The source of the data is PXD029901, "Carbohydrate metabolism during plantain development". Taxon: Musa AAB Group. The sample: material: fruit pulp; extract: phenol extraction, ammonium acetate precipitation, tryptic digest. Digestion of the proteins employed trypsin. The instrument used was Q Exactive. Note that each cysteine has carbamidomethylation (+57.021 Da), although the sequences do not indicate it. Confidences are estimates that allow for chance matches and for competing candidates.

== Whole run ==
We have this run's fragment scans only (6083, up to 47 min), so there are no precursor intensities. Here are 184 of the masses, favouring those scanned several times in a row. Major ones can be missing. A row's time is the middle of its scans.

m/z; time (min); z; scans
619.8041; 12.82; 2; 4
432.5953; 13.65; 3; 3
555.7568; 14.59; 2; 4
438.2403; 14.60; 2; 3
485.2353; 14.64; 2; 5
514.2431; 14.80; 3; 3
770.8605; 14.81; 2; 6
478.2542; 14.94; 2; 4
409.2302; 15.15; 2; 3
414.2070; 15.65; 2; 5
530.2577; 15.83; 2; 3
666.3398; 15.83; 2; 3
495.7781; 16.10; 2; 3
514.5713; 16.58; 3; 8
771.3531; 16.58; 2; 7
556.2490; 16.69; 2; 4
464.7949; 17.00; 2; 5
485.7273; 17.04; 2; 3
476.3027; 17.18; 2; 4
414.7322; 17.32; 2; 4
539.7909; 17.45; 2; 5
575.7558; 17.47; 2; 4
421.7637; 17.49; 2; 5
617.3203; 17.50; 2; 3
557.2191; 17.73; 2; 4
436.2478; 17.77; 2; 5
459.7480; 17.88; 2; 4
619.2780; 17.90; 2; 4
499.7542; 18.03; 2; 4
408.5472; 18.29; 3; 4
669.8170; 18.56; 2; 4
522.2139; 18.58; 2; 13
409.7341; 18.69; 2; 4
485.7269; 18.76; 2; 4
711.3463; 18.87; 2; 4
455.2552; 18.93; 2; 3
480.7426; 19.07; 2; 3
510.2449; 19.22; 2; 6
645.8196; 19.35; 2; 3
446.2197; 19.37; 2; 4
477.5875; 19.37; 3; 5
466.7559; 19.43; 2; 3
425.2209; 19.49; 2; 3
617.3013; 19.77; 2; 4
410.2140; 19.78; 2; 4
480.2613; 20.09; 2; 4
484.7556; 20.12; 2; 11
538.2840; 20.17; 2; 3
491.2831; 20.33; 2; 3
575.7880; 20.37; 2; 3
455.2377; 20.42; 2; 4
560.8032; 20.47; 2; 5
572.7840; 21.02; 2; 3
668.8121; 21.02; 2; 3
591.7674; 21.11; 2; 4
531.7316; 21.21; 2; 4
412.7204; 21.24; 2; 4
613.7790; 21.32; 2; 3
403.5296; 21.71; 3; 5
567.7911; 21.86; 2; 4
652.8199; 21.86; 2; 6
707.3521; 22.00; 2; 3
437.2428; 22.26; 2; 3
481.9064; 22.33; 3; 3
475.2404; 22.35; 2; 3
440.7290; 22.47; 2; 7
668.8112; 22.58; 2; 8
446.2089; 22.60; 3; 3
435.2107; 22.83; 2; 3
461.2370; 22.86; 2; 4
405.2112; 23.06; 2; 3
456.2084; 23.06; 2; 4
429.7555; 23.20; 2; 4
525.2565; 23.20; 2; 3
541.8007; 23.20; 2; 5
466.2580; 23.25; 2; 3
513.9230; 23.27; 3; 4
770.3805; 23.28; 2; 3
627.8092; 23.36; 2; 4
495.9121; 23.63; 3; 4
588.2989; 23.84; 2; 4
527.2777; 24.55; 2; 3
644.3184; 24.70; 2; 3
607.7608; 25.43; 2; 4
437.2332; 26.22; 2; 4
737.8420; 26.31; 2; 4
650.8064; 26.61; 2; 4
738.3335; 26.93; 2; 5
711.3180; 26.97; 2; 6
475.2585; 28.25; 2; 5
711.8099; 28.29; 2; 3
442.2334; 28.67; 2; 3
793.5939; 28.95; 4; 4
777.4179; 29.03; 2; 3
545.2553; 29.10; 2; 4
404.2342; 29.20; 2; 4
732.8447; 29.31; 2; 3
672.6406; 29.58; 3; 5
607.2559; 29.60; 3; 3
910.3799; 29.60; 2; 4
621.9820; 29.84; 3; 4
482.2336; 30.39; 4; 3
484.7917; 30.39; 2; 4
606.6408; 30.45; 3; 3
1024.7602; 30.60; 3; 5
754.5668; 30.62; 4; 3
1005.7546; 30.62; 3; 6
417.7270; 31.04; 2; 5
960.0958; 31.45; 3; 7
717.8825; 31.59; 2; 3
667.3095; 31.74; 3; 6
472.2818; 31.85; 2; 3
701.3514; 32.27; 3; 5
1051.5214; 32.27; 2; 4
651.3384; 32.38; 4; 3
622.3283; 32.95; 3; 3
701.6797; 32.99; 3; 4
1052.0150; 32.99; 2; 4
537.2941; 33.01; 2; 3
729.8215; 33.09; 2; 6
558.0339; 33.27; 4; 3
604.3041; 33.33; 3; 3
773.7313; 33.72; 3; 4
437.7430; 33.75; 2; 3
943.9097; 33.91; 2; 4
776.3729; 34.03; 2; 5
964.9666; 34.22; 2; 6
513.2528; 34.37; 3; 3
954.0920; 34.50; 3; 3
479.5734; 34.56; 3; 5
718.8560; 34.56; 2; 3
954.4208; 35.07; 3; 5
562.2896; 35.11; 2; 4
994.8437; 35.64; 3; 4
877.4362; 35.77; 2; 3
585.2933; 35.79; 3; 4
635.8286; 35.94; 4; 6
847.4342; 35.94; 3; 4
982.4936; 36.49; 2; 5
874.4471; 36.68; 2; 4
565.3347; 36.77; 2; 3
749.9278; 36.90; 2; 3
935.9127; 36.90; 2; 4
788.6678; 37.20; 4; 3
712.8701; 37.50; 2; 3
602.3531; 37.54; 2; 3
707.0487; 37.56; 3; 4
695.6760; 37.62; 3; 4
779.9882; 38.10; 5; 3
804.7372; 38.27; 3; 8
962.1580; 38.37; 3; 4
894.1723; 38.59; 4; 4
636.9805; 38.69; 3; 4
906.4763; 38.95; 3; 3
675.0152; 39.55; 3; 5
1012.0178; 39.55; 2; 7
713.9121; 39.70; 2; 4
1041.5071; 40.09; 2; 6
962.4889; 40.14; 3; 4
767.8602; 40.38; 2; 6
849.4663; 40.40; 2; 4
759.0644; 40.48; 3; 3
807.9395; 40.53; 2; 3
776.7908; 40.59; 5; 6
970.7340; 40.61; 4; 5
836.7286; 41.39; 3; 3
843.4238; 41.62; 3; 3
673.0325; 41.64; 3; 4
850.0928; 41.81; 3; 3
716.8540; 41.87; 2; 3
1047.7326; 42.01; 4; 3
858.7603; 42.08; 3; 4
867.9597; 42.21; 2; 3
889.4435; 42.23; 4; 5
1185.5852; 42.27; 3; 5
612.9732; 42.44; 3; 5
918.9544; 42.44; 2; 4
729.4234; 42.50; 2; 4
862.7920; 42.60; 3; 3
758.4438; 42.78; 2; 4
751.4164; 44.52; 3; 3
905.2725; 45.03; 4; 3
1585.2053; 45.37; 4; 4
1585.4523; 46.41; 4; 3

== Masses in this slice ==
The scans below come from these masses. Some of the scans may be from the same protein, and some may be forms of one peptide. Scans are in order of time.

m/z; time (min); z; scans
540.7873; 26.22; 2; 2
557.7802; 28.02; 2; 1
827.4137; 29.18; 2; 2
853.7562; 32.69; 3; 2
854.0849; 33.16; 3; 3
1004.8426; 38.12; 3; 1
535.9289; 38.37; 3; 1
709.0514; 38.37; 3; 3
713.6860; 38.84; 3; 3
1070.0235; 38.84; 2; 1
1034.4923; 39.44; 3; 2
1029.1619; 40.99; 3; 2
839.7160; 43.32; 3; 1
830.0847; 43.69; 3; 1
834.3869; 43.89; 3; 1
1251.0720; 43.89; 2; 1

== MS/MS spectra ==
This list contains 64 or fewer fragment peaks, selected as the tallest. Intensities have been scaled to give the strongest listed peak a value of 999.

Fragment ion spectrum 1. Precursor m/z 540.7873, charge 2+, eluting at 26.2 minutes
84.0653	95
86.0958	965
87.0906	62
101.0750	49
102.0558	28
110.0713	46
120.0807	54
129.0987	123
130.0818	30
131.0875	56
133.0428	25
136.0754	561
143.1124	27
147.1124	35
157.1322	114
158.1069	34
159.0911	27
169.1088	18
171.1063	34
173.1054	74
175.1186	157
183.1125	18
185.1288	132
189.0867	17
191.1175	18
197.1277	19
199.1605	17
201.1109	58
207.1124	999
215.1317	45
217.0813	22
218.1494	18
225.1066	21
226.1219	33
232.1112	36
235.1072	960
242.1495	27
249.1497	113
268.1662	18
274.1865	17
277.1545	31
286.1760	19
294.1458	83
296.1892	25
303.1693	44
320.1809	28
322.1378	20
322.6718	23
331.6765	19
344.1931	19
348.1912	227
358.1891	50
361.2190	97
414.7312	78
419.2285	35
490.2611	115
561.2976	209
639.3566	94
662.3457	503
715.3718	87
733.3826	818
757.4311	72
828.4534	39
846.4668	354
Match: AYIATAESVR - secure, 99%
Ion assignments: 86.0958: imm. L/I, 102.0558: imm. E, 136.0754: imm. Y, 157.1322: internal IA-CO, 175.1186: y1, 185.1288: internal IA, 189.0867: internal ES-CO, 207.1124: a2, 217.0813: internal ES, 235.1072: b2, 268.1662: internal IAT-H2O, 274.1865: y2, 277.1545: internal YI, 286.1760: internal IAT, 322.6718: y6-H2O(2+), 331.6765: y6(2+), 344.1931: y3-NH3, 348.1912: b3, 358.1891: y7-H2O(2+), 361.2190: y3, 414.7312: y8-H2O(2+), 419.2285: b4, 490.2611: y4, 561.2976: y5, 662.3457: y6, 715.3718: y7-H2O, 733.3826: y7, 828.4534: y8-H2O, 846.4668: y8

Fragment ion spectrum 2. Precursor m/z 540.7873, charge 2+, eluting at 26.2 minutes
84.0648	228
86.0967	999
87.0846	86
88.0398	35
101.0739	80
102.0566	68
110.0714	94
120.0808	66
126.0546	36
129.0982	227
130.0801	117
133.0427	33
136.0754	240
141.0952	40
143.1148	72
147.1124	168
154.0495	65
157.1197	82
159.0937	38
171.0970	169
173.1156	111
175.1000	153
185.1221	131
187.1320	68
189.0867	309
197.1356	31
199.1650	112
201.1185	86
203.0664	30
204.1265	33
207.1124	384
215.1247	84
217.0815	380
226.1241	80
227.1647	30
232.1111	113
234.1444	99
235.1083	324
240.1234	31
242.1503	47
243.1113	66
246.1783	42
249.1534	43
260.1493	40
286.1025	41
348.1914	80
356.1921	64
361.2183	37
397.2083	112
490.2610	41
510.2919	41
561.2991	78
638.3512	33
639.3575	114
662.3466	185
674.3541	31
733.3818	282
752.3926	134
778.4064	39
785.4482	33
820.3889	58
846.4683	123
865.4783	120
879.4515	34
Same precursor as scan 1 and at about the same time. Shared peaks include that scan's b2, b3, y3, y4, y5, y6, y7 and y8.
Match: AYIATAESVR - secure, 99%
Ion assignments: 86.0967: imm. L/I, 136.0754: imm. Y, 207.1124: a2, 235.1083: b2, 348.1914: b3, 361.2183: y3, 490.2610: y4, 561.2991: y5, 662.3466: y6, 733.3818: y7, 846.4683: y8

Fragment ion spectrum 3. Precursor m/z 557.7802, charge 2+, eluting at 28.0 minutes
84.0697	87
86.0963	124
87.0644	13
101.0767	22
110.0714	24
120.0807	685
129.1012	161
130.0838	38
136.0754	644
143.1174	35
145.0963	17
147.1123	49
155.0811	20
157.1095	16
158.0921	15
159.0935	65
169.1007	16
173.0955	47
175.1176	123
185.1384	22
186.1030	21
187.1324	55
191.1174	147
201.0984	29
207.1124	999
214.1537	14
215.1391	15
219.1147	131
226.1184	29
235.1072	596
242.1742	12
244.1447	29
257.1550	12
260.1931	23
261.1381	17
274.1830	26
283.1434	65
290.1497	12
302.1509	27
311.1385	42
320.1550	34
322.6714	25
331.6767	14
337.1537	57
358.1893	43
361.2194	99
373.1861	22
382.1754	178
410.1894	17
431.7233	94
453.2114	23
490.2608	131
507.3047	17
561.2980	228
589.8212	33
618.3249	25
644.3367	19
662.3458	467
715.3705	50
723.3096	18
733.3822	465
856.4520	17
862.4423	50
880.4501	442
Match: AYFATAESVR - secure, 99%
Ion assignments: 120.0807: imm. F, 136.0754: imm. Y, 157.1095: y1-H2O, 158.0921: y1-NH3, 175.1176: y1, 207.1124: a2, 235.1072: b2, 283.1434: internal YF-CO, 311.1385: internal YF, 322.6714: y6-H2O(2+), 331.6767: y6(2+), 358.1893: y7-H2O(2+), 361.2194: y3, 382.1754: b3, 431.7233: y8-H2O(2+), 453.2114: b4, 490.2608: y4, 561.2980: y5, 644.3367: y6-H2O, 662.3458: y6, 715.3705: y7-H2O, 733.3822: y7, 862.4423: y8-H2O, 880.4501: y8

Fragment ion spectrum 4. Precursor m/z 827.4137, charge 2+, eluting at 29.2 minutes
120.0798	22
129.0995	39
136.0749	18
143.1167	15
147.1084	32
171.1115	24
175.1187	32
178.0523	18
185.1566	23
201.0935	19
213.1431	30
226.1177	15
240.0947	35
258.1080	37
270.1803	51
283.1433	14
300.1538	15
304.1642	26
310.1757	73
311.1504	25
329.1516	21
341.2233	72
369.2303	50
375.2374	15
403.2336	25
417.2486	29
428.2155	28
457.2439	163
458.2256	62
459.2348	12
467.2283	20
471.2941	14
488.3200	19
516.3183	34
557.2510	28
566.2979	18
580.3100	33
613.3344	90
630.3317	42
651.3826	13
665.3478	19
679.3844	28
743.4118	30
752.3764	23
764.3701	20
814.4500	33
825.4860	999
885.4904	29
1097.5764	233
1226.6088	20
Match: VAEQEPDAALGNGGLGR - secure, 99%
Ion assignments: 143.1167: a2, 171.1115: b2, 175.1187: y1, 300.1538: b3, 428.2155: b4, 557.2510: b5, 630.3317: y7, 743.4118: y8, 814.4500: y9, 885.4904: y10, 1097.5764: y12, 1226.6088: y13

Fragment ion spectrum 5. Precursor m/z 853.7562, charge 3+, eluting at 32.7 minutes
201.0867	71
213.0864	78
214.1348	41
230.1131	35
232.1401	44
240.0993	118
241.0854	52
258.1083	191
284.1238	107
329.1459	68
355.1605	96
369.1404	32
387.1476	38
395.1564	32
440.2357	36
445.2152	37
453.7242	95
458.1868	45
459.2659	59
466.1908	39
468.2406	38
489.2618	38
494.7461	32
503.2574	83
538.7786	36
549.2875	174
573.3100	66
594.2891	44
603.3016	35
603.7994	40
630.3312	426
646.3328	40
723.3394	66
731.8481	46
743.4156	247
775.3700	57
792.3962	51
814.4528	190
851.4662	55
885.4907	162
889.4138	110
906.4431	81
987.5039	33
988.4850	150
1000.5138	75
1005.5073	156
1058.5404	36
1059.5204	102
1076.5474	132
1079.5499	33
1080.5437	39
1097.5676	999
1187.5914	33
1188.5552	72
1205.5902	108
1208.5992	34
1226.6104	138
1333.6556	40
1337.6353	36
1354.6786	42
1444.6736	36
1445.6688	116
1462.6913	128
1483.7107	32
Against scan 4, the neutral mass is about 905.43 Da heavier. The peaks in common include that scan's y7, y8, y9, y10, y12 and y13. Shifted by that mass: that scan's b2 to 1076.5474 (b10 here), b3 to 1205.5902 (b11 here), b4 to 1333.6556 (b12 here), b5 to 1462.6913 (b13 here).
Match: QLGHNLENVAEQEPDAALGNGGLGR - secure, 99%
Ion assignments: 201.0867: internal AE, 213.0864: internal PD, 230.1131: internal EQ-CO, 232.1401: y2, 240.0993: internal EQ-H2O, 258.1083: internal EQ, 284.1238: internal PDA, 329.1459: internal AEQ, 355.1605: internal QEP, 369.1404: internal EQE-H2O, 387.1476: internal EQE, 445.2152: b8-NH3(2+), 453.7242: b8(2+), 458.1868: internal AEQE, 459.2659: y5, 494.7461: b9-NH3(2+), 503.2574: b9(2+), 538.7786: b10(2+), 549.2875: y12(2+), 573.3100: y6, 594.2891: b11-H2O(2+), 603.3016: b11(2+), 603.7994: b11(2+) iso1, 630.3312: y7, 646.3328: b6-NH3, 723.3394: b13-NH3(2+), 731.8481: b13(2+), 743.4156: y8, 775.3700: b7-NH3, 792.3962: b7, 814.4528: y9, 885.4907: y10, 889.4138: b8-NH3, 906.4431: b8, 987.5039: b9-H2O, 988.4850: b9-NH3, 1000.5138: y11, 1005.5073: b9, 1058.5404: b10-H2O, 1059.5204: b10-NH3, 1076.5474: b10, 1079.5499: y12-H2O, 1080.5437: y12-NH3, 1097.5676: y12, 1188.5552: b11-NH3, 1205.5902: b11, 1208.5992: y13-H2O, 1226.6104: y13, 1333.6556: b12, 1337.6353: y14-NH3, 1354.6786: y14, 1444.6736: b13-H2O, 1445.6688: b13-NH3, 1462.6913: b13, 1483.7107: y15

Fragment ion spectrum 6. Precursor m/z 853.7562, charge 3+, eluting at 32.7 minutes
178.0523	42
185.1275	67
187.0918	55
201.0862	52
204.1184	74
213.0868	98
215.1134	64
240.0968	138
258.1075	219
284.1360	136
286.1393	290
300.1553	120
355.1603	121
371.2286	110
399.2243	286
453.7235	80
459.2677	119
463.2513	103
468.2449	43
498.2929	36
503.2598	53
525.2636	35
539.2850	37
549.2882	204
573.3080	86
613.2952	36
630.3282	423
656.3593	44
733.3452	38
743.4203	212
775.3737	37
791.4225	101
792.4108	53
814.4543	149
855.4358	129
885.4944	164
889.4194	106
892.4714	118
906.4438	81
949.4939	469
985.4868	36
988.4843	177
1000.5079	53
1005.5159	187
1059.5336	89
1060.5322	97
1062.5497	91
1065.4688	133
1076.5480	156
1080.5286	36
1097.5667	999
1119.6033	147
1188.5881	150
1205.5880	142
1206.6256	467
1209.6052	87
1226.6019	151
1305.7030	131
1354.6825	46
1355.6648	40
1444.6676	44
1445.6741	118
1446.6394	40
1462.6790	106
Same precursor as scan 5 and at about the same time. Recurring here: that scan's y8, y9, y10, y11, y12, y12(2+), y13 and y14.
Match: QLGHNLENVAEQEPDAALGNGGLGR - secure, 99%
Ion assignments: 185.1275: internal AL, 201.0862: internal AE, 213.0868: internal PD, 215.1134: y2-NH3, 240.0968: internal EQ-H2O, 258.1075: internal EQ, 300.1553: internal VAE, 355.1603: internal QEP, 399.2243: y9-NH3(2+), 453.7235: b8(2+), 459.2677: y5, 468.2449: internal PDAAL, 503.2598: b9(2+), 525.2636: internal PDAALG, 549.2882: y12(2+), 573.3080: y6, 613.2952: y7-NH3, 630.3282: y7, 733.3452: y15-H2O(2+), 743.4203: y8, 775.3737: b7-NH3, 792.4108: b7, 814.4543: y9, 885.4944: y10, 889.4194: b8-NH3, 906.4438: b8, 988.4843: b9-NH3, 1000.5079: y11, 1005.5159: b9, 1059.5336: b10-NH3, 1060.5322: b10-NH3 iso1, 1076.5480: b10, 1080.5286: y12-NH3, 1097.5667: y12, 1188.5881: b11-NH3, 1205.5880: b11, 1209.6052: y13-NH3, 1226.6019: y13, 1354.6825: y14, 1444.6676: b13-H2O, 1445.6741: b13-NH3, 1462.6790: b13

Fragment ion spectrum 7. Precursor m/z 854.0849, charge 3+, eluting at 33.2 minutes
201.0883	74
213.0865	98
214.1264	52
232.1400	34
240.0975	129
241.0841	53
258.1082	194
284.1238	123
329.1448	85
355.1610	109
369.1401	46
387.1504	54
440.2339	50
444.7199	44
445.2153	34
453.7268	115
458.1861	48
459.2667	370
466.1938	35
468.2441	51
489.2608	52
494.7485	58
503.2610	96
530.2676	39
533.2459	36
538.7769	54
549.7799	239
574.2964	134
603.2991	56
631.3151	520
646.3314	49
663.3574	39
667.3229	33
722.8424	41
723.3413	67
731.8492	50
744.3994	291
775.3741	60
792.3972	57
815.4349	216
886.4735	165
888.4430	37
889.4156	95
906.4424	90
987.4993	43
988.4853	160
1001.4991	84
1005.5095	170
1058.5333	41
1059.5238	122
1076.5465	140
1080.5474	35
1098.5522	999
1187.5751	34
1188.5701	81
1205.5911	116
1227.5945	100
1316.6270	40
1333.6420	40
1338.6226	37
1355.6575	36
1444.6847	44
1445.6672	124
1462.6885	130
Relative to scan 5, the neutral mass is about 0.99 Da heavier. The peaks in common include that scan's b10(2+), b11, b11(2+), b12, b13, b13(2+), y2 and y5. Moved by the same mass: scan 5's y6 to 574.2964, y7 to 631.3151, y8 to 744.3994, y9 to 815.4349, y10 to 886.4735.
Match: QLGHNLENVAEQEPDAALGN[+0.9840]GGLGR - secure, 99%
Ion assignments: 201.0883: internal AE, 213.0865: internal PD, 232.1400: y2, 240.0975: internal EQ-H2O, 258.1082: internal EQ, 284.1238: internal PDA, 329.1448: internal AEQ, 355.1610: internal QEP, 369.1401: internal EQE-H2O, 387.1504: internal EQE, 444.7199: b8-H2O(2+), 445.2153: b8-NH3(2+), 453.7268: b8(2+), 458.1861: internal AEQE, 459.2667: y5, 468.2441: internal PDAAL, 494.7485: b9-NH3(2+), 503.2610: b9(2+), 530.2676: b10-NH3(2+), 533.2459: b5-NH3, 538.7769: b10(2+), 549.7799: y12(2+), 574.2964: y6, 603.2991: b11(2+), 631.3151: y7, 646.3314: b6-NH3, 663.3574: b6, 667.3229: b12(2+), 722.8424: b13-H2O(2+), 723.3413: b13-NH3(2+), 731.8492: b13(2+), 744.3994: y8, 775.3741: b7-NH3, 792.3972: b7, 815.4349: y9, 886.4735: y10, 889.4156: b8-NH3, 906.4424: b8, 987.4993: b9-H2O, 988.4853: b9-NH3, 1001.4991: y11, 1005.5095: b9, 1058.5333: b10-H2O, 1059.5238: b10-NH3, 1076.5465: b10, 1080.5474: y12-H2O, 1098.5522: y12, 1187.5751: b11-H2O, 1188.5701: b11-NH3, 1205.5911: b11, 1227.5945: y13, 1316.6270: b12-NH3, 1333.6420: b12, 1338.6226: y14-NH3, 1355.6575: y14, 1444.6847: b13-H2O, 1445.6672: b13-NH3, 1462.6885: b13

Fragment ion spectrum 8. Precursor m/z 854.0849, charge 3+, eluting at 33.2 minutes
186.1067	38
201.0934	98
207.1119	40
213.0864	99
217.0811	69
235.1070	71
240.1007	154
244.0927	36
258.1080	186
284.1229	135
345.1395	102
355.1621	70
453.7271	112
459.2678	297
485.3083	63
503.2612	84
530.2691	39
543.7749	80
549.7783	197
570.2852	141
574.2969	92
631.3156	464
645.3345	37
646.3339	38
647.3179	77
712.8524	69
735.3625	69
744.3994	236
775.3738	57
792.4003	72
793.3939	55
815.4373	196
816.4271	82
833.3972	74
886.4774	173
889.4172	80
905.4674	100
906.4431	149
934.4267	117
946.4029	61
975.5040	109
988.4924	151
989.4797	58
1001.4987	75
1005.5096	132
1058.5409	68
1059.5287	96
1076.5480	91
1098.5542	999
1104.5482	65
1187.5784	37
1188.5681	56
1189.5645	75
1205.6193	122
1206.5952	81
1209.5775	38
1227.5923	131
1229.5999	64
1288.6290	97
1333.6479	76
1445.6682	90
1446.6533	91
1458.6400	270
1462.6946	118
Same precursor as scan 7 and at about the same time. Shared peaks include that scan's y7, y8, y9, y10, y11, y12, y12(2+) and y13.
Match: QLGHNLENVAEQEPDAALGN[+0.9840]GGLGR - secure, 99%
Ion assignments: 213.0864: internal PD, 244.0927: internal EN, 258.1080: internal EQ, 284.1229: internal PDA, 355.1621: internal QEP, 453.7271: b8(2+), 459.2678: y5, 503.2612: b9(2+), 530.2691: b10-NH3(2+), 549.7783: y12(2+), 574.2969: y6, 631.3156: y7, 646.3339: b6-NH3, 744.3994: y8, 775.3738: b7-NH3, 792.4003: b7, 815.4373: y9, 886.4774: y10, 889.4172: b8-NH3, 906.4431: b8, 988.4924: b9-NH3, 1001.4987: y11, 1005.5096: b9, 1058.5409: b10-H2O, 1059.5287: b10-NH3, 1076.5480: b10, 1098.5542: y12, 1187.5784: b11-H2O, 1188.5681: b11-NH3, 1189.5645: b11-NH3 iso1, 1209.5775: y13-H2O, 1227.5923: y13, 1333.6479: b12, 1445.6682: b13-NH3, 1462.6946: b13

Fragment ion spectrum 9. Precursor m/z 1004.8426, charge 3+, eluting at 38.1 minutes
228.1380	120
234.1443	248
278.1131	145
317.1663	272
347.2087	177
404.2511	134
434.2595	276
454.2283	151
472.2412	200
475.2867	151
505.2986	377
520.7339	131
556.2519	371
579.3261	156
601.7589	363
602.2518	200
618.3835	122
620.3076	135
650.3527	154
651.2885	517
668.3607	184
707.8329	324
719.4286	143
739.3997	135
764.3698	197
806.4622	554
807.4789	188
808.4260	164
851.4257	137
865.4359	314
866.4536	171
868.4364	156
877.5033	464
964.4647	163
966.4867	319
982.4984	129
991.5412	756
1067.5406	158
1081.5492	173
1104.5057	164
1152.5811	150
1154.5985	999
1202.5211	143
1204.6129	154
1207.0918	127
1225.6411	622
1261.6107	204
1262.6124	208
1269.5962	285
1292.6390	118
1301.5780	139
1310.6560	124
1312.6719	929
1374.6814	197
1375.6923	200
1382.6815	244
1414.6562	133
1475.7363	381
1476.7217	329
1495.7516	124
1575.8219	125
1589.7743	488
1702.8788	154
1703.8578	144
Match: EVKDPVAEGGVASALNYSAYNASTIASSIK - secure, 99%
Ion assignments: 278.1131: internal NY, 434.2595: y4, 454.2283: b4-H2O, 472.2412: b4, 505.2986: y5, 618.3835: y6, 620.3076: b13(2+), 650.3527: b6-H2O, 668.3607: b6, 719.4286: y7, 739.3997: b7, 806.4622: y8, 851.4257: b8-NH3, 868.4364: b8, 877.5033: y9, 964.4647: b10-H2O, 966.4867: y19(2+), 991.5412: y10, 1081.5492: b11, 1152.5811: b12, 1154.5985: y11, 1225.6411: y12, 1262.6124: y26-NH3(2+), 1292.6390: b14-H2O, 1310.6560: b14, 1312.6719: y13, 1475.7363: y14, 1589.7743: y15, 1702.8788: y16

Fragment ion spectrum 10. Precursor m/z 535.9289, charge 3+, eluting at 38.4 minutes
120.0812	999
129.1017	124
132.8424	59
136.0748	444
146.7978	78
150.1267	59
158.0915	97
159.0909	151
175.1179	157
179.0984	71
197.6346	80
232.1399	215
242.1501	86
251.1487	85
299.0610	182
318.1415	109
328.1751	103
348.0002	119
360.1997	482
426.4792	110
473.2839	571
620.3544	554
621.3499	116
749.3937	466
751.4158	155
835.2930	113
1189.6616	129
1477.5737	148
Match: QAYYLSMEFLQGR - secure, 99%
Ion assignments: 120.0812: imm. F, 136.0748: imm. Y, 158.0915: y1-NH3, 175.1179: y1, 232.1399: y2, 242.1501: internal LQ, 360.1997: y3, 473.2839: y4, 620.3544: y5, 749.3937: y6

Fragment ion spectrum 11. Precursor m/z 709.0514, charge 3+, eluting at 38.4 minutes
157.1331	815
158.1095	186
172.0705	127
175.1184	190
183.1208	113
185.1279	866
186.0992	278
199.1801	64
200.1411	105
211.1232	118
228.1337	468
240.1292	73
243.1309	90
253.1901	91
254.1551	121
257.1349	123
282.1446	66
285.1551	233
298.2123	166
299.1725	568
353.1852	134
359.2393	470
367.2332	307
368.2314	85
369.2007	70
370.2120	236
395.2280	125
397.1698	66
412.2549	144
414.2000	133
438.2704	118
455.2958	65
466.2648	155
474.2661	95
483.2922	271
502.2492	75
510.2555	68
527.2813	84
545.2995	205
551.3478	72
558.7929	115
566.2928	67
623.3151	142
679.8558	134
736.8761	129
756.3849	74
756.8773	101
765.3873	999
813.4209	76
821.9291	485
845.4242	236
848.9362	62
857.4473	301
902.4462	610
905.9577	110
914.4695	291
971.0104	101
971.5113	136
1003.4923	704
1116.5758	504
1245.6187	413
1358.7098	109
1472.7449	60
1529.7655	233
Match: ALLNAIGNLELTGHYADALR - secure, 99%
Ion assignments: 157.1331: a2, 172.0705: internal GN, 175.1184: y1, 185.1279: b2, 228.1337: internal LN, 243.1309: internal LE, 285.1551: internal IGN, 298.2123: b3, 299.1725: internal LNA, 359.2393: y3, 395.2280: b4-NH3, 412.2549: b4, 414.2000: internal GNLE, 455.2958: a5, 466.2648: b5-NH3, 474.2661: y4, 483.2922: b5, 502.2492: y9(2+), 545.2995: y5, 558.7929: y10(2+), 623.3151: y11(2+), 679.8558: y12(2+), 736.8761: y13(2+), 756.3849: y14-H2O(2+), 756.8773: y14-NH3(2+), 765.3873: y14(2+), 813.4209: y15-NH3(2+), 821.9291: y15(2+), 845.4242: y7, 848.9362: y16-NH3(2+), 857.4473: y16(2+), 902.4462: y8, 905.9577: y17-NH3(2+), 914.4695: y17(2+), 971.0104: y18(2+), 971.5113: y18(2+) iso1, 1003.4923: y9, 1116.5758: y10, 1245.6187: y11, 1358.7098: y12, 1472.7449: y13, 1529.7655: y14

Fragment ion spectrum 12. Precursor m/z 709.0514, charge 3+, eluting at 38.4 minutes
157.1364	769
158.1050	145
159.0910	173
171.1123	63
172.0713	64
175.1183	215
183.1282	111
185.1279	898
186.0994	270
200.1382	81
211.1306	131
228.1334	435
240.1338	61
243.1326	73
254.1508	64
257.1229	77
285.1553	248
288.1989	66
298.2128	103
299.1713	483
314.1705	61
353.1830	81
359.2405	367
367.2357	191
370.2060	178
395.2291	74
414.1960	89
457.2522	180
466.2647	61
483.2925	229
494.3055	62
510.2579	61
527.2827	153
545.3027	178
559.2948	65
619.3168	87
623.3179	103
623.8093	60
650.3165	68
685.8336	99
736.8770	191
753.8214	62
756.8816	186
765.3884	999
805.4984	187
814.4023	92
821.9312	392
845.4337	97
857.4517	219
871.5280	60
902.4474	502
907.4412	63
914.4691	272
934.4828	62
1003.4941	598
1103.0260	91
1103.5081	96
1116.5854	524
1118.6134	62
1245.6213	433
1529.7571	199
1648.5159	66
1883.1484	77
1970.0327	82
Same precursor as scan 11 and at about the same time. The peaks in common include scan 11's y11, y11(2+), y13(2+), y14, y14(2+), y15(2+), y16(2+) and y17(2+).
Match: ALLNAIGNLELTGHYADALR - secure, 99%
Ion assignments: 157.1364: a2, 171.1123: internal IG, 172.0713: internal GN, 175.1183: y1, 185.1279: b2, 200.1382: internal LN-CO, 228.1334: internal LN, 243.1326: internal LE, 285.1553: internal IGN, 288.1989: y2, 298.2128: b3, 299.1713: internal LNA, 359.2405: y3, 395.2291: b4-NH3, 414.1960: internal GNLE, 466.2647: b5-NH3, 483.2925: b5, 545.3027: y5, 623.3179: y11(2+), 736.8770: y13(2+), 756.8816: y14-NH3(2+), 765.3884: y14(2+), 821.9312: y15(2+), 845.4337: y7, 857.4517: y16(2+), 902.4474: y8, 914.4691: y17(2+), 1003.4941: y9, 1116.5854: y10, 1245.6213: y11, 1529.7571: y14

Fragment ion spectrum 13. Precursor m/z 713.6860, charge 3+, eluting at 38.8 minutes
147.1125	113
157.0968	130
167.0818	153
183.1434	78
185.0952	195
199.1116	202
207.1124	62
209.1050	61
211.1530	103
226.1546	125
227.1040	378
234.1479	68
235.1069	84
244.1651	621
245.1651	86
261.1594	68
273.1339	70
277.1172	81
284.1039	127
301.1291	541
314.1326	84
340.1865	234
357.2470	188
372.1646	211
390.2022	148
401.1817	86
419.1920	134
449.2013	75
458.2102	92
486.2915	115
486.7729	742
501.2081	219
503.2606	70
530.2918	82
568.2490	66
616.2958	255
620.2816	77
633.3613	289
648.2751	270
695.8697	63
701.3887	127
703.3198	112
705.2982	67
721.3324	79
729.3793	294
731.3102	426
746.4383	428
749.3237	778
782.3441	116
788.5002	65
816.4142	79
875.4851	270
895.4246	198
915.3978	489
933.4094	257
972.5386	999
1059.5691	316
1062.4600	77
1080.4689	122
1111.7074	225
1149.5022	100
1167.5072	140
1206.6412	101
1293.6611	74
Match: YHAEFTPSFSPELFELPK - secure, 99%
Ion assignments: 147.1125: y1, 207.1124: internal SF-CO, 209.1050: internal HA, 226.1546: y2-H2O, 227.1040: internal PE, 235.1069: internal SF, 244.1651: y2, 261.1594: internal LF, 273.1339: a2, 277.1172: internal EF, 301.1291: b2, 314.1326: internal SPE, 340.1865: internal PEL, 357.2470: y3, 372.1646: b3, 390.2022: internal ELF, 419.1920: internal PSFS, 449.2013: internal AEFT, 486.2915: y4, 486.7729: y8(2+), 501.2081: b4, 530.2918: y9(2+), 616.2958: internal PELFE, 620.2816: a5, 633.3613: y5, 648.2751: b5, 695.8697: y12(2+), 721.3324: a6, 729.3793: internal PELFEL, 731.3102: b6-H2O, 746.4383: y6, 749.3237: b6, 875.4851: y7, 915.3978: b8-H2O, 933.4094: b8, 972.5386: y8, 1059.5691: y9, 1062.4600: b9-H2O, 1080.4689: b9, 1149.5022: b10-H2O, 1167.5072: b10, 1206.6412: y10, 1293.6611: y11

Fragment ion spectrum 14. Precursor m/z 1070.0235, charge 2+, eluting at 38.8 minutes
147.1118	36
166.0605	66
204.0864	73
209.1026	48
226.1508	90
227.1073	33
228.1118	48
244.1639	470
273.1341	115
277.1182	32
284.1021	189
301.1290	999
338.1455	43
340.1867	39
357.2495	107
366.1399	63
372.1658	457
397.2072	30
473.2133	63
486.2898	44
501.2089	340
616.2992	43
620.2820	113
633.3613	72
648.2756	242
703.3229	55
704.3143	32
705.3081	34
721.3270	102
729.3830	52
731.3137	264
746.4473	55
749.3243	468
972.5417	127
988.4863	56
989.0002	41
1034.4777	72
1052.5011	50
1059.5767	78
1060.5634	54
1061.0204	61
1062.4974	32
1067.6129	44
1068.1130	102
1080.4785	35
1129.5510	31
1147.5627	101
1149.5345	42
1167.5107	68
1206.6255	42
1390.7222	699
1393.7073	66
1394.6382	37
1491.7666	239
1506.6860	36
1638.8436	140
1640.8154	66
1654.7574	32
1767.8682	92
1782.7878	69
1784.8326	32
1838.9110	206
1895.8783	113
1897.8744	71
The same neutral mass as scan 13, in a different charge state and at about the same time. The peaks in common include scan 13's y2, y3, y4, y5, y6, y8, y9 and y10.
Match: YHAEFTPSFSPELFELPK - secure, 99%
Ion assignments: 147.1118: y1, 209.1026: internal HA, 244.1639: y2, 273.1341: a2, 277.1182: internal EF, 301.1290: b2, 338.1455: internal HAE, 340.1867: internal PEL, 357.2495: y3, 372.1658: b3, 473.2133: a4, 486.2898: y4, 501.2089: b4, 616.2992: internal PELFE, 620.2820: a5, 633.3613: y5, 648.2756: b5, 721.3270: a6, 729.3830: internal PELFEL, 731.3137: b6-H2O, 746.4473: y6, 749.3243: b6, 972.5417: y8, 988.4863: y17(2+), 1059.5767: y9, 1061.0204: prec-H2O(2+), 1080.4785: b9, 1167.5107: b10, 1206.6255: y10, 1390.7222: y12, 1491.7666: y13, 1506.6860: b13, 1638.8436: y14, 1767.8682: y15, 1782.7878: b15, 1838.9110: y16, 1895.8783: b16

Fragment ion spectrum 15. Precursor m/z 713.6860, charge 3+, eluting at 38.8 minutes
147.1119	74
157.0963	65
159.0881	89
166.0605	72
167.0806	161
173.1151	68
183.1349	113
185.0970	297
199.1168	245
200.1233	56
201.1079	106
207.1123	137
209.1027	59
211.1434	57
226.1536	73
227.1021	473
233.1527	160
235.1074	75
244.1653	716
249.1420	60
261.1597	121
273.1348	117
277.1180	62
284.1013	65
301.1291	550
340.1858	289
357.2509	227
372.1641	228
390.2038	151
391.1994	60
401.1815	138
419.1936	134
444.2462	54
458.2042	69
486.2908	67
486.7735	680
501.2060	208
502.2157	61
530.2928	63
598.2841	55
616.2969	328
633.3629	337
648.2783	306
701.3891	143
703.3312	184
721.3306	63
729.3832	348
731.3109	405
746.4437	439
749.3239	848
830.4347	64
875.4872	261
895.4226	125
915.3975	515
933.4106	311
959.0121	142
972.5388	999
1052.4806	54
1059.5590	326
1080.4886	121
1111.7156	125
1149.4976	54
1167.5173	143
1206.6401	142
The same precursor as scan 13 and at about the same time. Recurring here: that scan's y5, y6, y7, y8, y8(2+), y9, y9(2+) and y10.
Match: YHAEFTPSFSPELFELPK - secure, 99%
Ion assignments: 147.1119: y1, 207.1123: internal SF-CO, 209.1027: internal HA, 211.1434: internal LP, 226.1536: y2-H2O, 227.1021: internal PE, 235.1074: internal SF, 244.1653: y2, 261.1597: internal LF, 273.1348: a2, 277.1180: internal EF, 301.1291: b2, 340.1858: internal PEL, 357.2509: y3, 372.1641: b3, 390.2038: internal ELF, 419.1936: internal PSFS, 458.2042: b8-H2O(2+), 486.2908: y4, 486.7735: y8(2+), 501.2060: b4, 530.2928: y9(2+), 616.2969: internal PELFE, 633.3629: y5, 648.2783: b5, 721.3306: a6, 729.3832: internal PELFEL, 731.3109: b6-H2O, 746.4437: y6, 749.3239: b6, 875.4872: y7, 915.3975: b8-H2O, 933.4106: b8, 972.5388: y8, 1052.4806: a9, 1059.5590: y9, 1080.4886: b9, 1149.4976: b10-H2O, 1167.5173: b10, 1206.6401: y10

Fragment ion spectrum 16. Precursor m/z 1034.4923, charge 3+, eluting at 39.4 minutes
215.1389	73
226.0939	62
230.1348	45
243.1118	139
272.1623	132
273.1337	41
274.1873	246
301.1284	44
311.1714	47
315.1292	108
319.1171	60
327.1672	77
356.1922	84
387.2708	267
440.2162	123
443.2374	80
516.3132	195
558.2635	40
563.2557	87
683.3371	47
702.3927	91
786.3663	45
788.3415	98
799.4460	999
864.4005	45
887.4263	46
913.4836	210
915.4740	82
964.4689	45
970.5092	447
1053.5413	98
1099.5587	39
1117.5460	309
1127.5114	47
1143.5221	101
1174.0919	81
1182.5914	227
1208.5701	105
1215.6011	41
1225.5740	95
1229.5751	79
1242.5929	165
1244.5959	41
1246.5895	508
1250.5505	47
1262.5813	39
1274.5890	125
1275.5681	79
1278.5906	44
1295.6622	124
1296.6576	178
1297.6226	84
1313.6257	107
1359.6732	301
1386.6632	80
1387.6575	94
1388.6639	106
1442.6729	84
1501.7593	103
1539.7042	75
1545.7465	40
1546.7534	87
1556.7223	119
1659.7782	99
Match: QNITKDGQEEVAENWLEM[+15.9949]GNPWEIVR - secure, 99%
Ion assignments: 215.1389: internal IT, 243.1118: b2, 273.1337: internal NW-CO, 274.1873: y2, 301.1284: internal NW, 315.1292: internal GQE, 356.1922: b3, 387.2708: y3, 440.2162: b4-NH3, 516.3132: y4, 563.2557: b10-H2O(2+), 683.3371: b6-NH3, 702.3927: y5, 799.4460: y6, 913.4836: y7, 970.5092: y8, 1053.5413: y9-CH4SO, 1117.5460: y9, 1143.5221: b10, 1182.5914: y10-CH4SO, 1225.5740: b11-NH3, 1242.5929: b11, 1246.5895: y10, 1250.5505: y21-NH3(2+), 1313.6257: b12, 1359.6732: y11, 1442.6729: b13, 1539.7042: b14-NH3, 1545.7465: y12, 1556.7223: b14, 1659.7782: y13

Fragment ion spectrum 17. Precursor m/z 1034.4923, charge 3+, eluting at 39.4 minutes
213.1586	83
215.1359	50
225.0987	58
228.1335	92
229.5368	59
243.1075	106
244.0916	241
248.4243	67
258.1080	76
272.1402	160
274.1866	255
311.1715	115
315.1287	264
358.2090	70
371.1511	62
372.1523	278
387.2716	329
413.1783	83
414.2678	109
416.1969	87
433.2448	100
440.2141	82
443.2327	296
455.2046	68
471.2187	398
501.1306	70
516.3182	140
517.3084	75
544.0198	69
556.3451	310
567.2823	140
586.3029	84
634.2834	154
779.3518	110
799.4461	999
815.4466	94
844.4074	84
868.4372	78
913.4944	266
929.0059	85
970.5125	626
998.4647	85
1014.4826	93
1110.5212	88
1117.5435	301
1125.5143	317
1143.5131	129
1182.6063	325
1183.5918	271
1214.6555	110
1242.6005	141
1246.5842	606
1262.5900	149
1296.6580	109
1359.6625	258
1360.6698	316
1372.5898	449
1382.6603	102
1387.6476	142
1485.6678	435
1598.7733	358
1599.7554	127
The same precursor as scan 16 and at about the same time. The peaks in common include that scan's y3, y4, y6, y7, y8, y9, y10 and y11.
Match: QNITKDGQEEVAENWLEM[+15.9949]GNPWEIVR - secure, 99%
Ion assignments: 213.1586: internal IV, 225.0987: b2-H2O, 228.1335: internal NI, 243.1075: b2, 244.0916: internal EN, 258.1080: internal QE, 274.1866: y2, 315.1287: internal GQE, 387.2716: y3, 413.1783: internal PWE, 440.2141: b4-NH3, 443.2327: b8(2+), 455.2046: internal GNPW, 516.3182: y4, 799.4461: y6, 913.4944: y7, 970.5125: y8, 1014.4826: b9, 1117.5435: y9, 1125.5143: b10-H2O, 1143.5131: b10, 1242.6005: b11, 1246.5842: y10, 1359.6625: y11, 1360.6698: y11 iso1

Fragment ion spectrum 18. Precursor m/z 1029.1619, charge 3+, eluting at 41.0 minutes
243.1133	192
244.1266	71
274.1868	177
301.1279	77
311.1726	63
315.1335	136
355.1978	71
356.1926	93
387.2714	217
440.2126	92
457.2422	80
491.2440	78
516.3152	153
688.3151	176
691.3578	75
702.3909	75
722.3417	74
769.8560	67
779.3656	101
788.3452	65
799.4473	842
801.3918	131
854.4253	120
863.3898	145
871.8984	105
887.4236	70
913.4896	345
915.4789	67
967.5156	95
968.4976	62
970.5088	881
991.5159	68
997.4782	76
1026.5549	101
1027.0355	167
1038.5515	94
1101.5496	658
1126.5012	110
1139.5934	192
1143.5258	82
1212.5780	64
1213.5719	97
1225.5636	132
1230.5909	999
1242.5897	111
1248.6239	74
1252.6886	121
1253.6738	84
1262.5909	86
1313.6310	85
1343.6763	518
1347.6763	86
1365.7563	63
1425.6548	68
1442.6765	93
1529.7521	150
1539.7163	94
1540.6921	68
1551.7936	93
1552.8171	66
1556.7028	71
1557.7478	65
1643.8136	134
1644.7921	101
Relative to scan 16, this peptide measures about 15.99 Da lighter. Recurring here: scan 16's b14, y2, y3, y4, y5, y6, y7 and y8. Moved by the same mass: that scan's y9 to 1101.5496, y10 to 1230.5909, y11 to 1343.6763, y12 to 1529.7521, y13 to 1643.8136.
Match: QNITKDGQEEVAENWLEMGNPWEIVR - secure, 99%
Ion assignments: 244.1266: internal KD, 274.1868: y2, 301.1279: internal NW, 356.1926: b3, 387.2714: y3, 440.2126: b4-NH3, 457.2422: b4, 516.3152: y4, 702.3909: y5, 769.8560: b14-H2O(2+), 799.4473: y6, 863.3898: b15-NH3(2+), 871.8984: b15(2+), 913.4896: y7, 970.5088: y8, 1101.5496: y9, 1126.5012: b10-NH3, 1143.5258: b10, 1212.5780: y10-H2O, 1213.5719: y10-NH3, 1225.5636: b11-NH3, 1230.5909: y10, 1242.5897: b11, 1313.6310: b12, 1343.6763: y11, 1425.6548: b13-NH3, 1442.6765: b13, 1529.7521: y12, 1556.7028: b14, 1643.8136: y13

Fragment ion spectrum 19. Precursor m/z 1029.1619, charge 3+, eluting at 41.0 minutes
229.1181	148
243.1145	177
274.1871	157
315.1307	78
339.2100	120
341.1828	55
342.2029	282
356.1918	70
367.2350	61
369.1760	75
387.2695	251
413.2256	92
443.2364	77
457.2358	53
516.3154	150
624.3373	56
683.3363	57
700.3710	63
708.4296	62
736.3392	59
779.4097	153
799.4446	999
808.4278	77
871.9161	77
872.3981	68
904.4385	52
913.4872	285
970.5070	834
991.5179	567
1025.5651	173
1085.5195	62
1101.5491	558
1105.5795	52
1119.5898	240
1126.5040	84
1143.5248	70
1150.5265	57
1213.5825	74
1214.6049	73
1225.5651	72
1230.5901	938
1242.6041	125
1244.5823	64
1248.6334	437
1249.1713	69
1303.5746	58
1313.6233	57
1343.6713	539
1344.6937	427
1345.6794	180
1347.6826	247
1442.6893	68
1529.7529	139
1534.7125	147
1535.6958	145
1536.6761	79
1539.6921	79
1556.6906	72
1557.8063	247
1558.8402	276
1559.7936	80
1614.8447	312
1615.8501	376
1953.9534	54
The same precursor as scan 18 and at about the same time. The peaks in common include scan 18's y4, y6, y7, y8, y9, y10, y11 and y12.
Match: QNITKDGQEEVAENWLEMGNPWEIVR - secure, 99%
Ion assignments: 229.1181: internal EV, 274.1871: y2, 315.1307: internal GQE, 342.2029: internal EIV, 356.1918: b3, 387.2695: y3, 457.2358: b4, 516.3154: y4, 683.3363: b6-NH3, 700.3710: b6, 799.4446: y6, 913.4872: y7, 970.5070: y8, 1101.5491: y9, 1126.5040: b10-NH3, 1143.5248: b10, 1214.6049: a11, 1225.5651: b11-NH3, 1230.5901: y10, 1242.6041: b11, 1313.6233: b12, 1343.6713: y11, 1442.6893: b13, 1529.7529: y12, 1539.6921: b14-NH3

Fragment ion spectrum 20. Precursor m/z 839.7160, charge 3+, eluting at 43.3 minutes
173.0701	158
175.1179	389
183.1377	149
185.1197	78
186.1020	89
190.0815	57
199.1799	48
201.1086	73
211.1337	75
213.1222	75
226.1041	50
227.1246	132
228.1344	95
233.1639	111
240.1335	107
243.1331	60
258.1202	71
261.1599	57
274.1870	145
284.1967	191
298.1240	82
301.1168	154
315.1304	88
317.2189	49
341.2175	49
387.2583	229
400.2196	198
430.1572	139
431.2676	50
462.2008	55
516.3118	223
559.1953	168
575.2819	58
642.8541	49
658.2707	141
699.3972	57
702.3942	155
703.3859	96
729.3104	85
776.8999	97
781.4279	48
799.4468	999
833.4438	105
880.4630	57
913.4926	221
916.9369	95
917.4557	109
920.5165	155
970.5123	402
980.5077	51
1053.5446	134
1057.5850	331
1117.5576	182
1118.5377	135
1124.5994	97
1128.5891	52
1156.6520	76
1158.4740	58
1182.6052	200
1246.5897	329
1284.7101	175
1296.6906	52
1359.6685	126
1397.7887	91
Against scan 16, the neutral mass is about 584.33 Da lighter. The peaks in common include that scan's y4, y5, y6, y7, y8, y9, y10 and y11. Shifted by that mass: scan 16's b10 to 559.1953 (b5 here), b11 to 658.2707 (b6 here), b12 to 729.3104 (b7 here).
Match: DGQEEVAENWLEM[+15.9949]GNPWEIVR - secure, 99%
Ion assignments: 175.1179: y1, 243.1331: internal LE, 274.1870: y2, 301.1168: b3, 315.1304: internal GQE, 400.2196: y6(2+), 430.1572: b4, 516.3118: y4, 559.1953: b5, 658.2707: b6, 702.3942: y5, 729.3104: b7, 781.4279: y6-H2O, 799.4468: y6, 913.4926: y7, 970.5123: y8, 1053.5446: y9-CH4SO, 1117.5576: y9, 1158.4740: b10, 1246.5897: y10, 1359.6685: y11

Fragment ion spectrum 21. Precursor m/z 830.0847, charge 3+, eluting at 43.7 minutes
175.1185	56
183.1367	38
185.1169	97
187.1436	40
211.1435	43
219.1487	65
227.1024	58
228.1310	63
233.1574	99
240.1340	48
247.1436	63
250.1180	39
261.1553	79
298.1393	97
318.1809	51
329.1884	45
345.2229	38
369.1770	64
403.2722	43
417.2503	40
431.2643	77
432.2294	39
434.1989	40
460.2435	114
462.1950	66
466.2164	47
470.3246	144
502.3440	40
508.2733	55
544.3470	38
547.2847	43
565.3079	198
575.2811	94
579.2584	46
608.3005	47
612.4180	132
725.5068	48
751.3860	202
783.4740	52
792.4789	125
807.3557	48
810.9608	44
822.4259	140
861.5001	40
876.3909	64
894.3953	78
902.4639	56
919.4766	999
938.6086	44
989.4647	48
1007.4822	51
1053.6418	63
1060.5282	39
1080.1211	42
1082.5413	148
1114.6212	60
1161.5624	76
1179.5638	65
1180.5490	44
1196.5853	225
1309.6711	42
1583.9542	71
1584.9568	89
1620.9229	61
Match: LASCFLDSLATLNYPAWGYGLR - secure, 99%
Ion assignments: 175.1185: y1, 345.2229: y3, 460.2435: y8(2+), 565.3079: y5, 579.2584: b5, 751.3860: y6, 822.4259: y7, 876.3909: b8-H2O, 894.3953: b8, 919.4766: y8, 989.4647: b9-H2O, 1007.4822: b9, 1082.5413: y9, 1161.5624: b11-H2O, 1179.5638: b11, 1196.5853: y10, 1309.6711: y11

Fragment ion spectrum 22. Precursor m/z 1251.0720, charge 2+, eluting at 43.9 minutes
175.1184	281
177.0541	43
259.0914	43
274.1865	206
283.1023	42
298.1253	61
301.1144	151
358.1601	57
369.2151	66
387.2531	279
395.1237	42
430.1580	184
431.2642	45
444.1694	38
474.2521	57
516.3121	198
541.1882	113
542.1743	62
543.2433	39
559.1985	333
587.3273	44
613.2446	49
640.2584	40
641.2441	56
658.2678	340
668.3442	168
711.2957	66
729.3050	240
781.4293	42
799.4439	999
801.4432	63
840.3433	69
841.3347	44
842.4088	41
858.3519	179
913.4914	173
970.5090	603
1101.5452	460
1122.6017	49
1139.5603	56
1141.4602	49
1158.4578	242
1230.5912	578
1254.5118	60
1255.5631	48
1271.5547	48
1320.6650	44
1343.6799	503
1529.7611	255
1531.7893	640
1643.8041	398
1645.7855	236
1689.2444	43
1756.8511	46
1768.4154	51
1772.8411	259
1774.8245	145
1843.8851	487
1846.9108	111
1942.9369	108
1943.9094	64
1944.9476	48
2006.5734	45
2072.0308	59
Against scan 20, the neutral mass is about 16.00 Da lighter. Shared peaks include scan 20's b7, b10, y1, y2, y4, y6, y7 and y8. Shifted by that mass: scan 20's y9 to 1101.5452, y10 to 1230.5912, y11 to 1343.6799.
Match: DGQEEVAENWLEMGNPWEIVR - secure, 99%
Ion assignments: 175.1184: y1, 259.0914: internal EE, 274.1865: y2, 283.1023: b3-H2O, 301.1144: b3, 358.1601: internal EEV, 430.1580: b4, 444.1694: internal GQEE, 516.3121: y4, 541.1882: b5-H2O, 542.1743: b5-NH3, 559.1985: b5, 640.2584: b6-H2O, 641.2441: b6-NH3, 658.2678: b6, 711.2957: b7-H2O, 729.3050: b7, 781.4293: y6-H2O, 799.4439: y6, 840.3433: b8-H2O, 841.3347: b8-NH3, 858.3519: b8, 913.4914: y7, 970.5090: y8, 1101.5452: y9, 1141.4602: b10-NH3, 1158.4578: b10, 1230.5912: y10, 1254.5118: b11-NH3, 1271.5547: b11, 1343.6799: y11, 1529.7611: y12, 1643.8041: y13, 1772.8411: y14, 1843.8851: y15, 1942.9369: y16

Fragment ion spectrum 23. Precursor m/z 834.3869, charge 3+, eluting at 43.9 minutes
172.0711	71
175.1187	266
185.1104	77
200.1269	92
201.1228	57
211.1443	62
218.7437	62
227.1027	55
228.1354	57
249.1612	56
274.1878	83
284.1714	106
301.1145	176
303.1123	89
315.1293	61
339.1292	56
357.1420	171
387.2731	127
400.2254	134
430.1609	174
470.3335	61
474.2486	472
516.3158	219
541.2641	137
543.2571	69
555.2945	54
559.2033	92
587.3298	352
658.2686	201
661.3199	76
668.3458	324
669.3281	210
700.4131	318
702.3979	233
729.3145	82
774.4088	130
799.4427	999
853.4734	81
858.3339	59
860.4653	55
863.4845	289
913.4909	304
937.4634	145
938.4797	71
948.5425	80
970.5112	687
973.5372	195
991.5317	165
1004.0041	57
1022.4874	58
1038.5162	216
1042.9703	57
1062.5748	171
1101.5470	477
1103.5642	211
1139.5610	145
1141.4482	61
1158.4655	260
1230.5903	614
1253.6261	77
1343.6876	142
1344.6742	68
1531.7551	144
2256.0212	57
The same neutral mass as scan 22, in a different charge state and at about the same time. Recurring here: scan 22's y2, y4, y6, y7, y8, y9, y10 and y11.
Match: DGQEEVAENWLEMGNPWEIVR - secure, 99%
Ion assignments: 172.0711: internal GN, 175.1187: y1, 274.1878: y2, 301.1145: b3, 303.1123: internal MGN, 315.1293: internal GQE, 387.2731: y3, 400.2254: y6(2+), 430.1609: b4, 516.3158: y4, 543.2571: internal ENWL, 559.2033: b5, 658.2686: b6, 702.3979: y5, 729.3145: b7, 799.4427: y6, 858.3339: b8, 913.4909: y7, 970.5112: y8, 1101.5470: y9, 1141.4482: b10-NH3, 1158.4655: b10, 1230.5903: y10, 1343.6876: y11

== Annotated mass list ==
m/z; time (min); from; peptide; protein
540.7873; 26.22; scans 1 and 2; AYIATAESVR; Alpha-1,4 glucan phosphorylase (A0A804IYT3)
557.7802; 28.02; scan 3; AYFATAESVR; a variant or close relative of Alpha-1,4 glucan phosphorylase (A0A804IYT3)
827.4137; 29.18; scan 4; VAEQEPDAALGNGGLGR; Alpha-1,4 glucan phosphorylase (A0A804IYT3)
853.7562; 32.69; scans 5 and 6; QLGHNLENVAEQEPDAALGNGGLGR; Alpha-1,4 glucan phosphorylase (A0A804IYT3)
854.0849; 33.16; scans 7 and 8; QLGHNLENVAEQEPDAALGN[+0.9840]GGLGR; Alpha-1,4 glucan phosphorylase (A0A804IYT3)
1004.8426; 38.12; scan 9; EVKDPVAEGGVASALNYSAYNASTIASSIK; Alpha-1,4 glucan phosphorylase (A0A804IYT3)
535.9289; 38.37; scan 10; QAYYLSMEFLQGR; Alpha-1,4 glucan phosphorylase (A0A804IYT3)
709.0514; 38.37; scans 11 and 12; ALLNAIGNLELTGHYADALR; Alpha-1,4 glucan phosphorylase (A0A804IYT3)
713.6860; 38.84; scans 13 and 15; YHAEFTPSFSPELFELPK; Alpha-1,4 glucan phosphorylase (A0A804IYT3)
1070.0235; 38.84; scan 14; YHAEFTPSFSPELFELPK; Alpha-1,4 glucan phosphorylase (A0A804IYT3)
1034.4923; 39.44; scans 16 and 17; QNITKDGQEEVAENWLEM[+15.9949]GNPWEIVR; Alpha-1,4 glucan phosphorylase (A0A804IYT3)
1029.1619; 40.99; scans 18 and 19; QNITKDGQEEVAENWLEMGNPWEIVR; Alpha-1,4 glucan phosphorylase (A0A804IYT3)
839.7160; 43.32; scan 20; DGQEEVAENWLEM[+15.9949]GNPWEIVR; Alpha-1,4 glucan phosphorylase (A0A804IYT3)
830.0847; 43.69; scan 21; LASCFLDSLATLNYPAWGYGLR; Alpha-1,4 glucan phosphorylase (A0A804IYT3)
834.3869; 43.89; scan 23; DGQEEVAENWLEMGNPWEIVR; Alpha-1,4 glucan phosphorylase (A0A804IYT3)
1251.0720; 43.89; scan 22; DGQEEVAENWLEMGNPWEIVR; Alpha-1,4 glucan phosphorylase (A0A804IYT3)

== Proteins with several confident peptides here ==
- Scans 1, 2, 3, 4, 5, 6, 7, 8, 9, 10, 11, 12, 13, 14, 15, 16, 17, 18, 19, 20, 21, 22 and 23: 11 peptides of Alpha-1,4 glucan phosphorylase (GSMUA_145150.1, A0A804IYT3, Musa acuminata) or of its close relatives.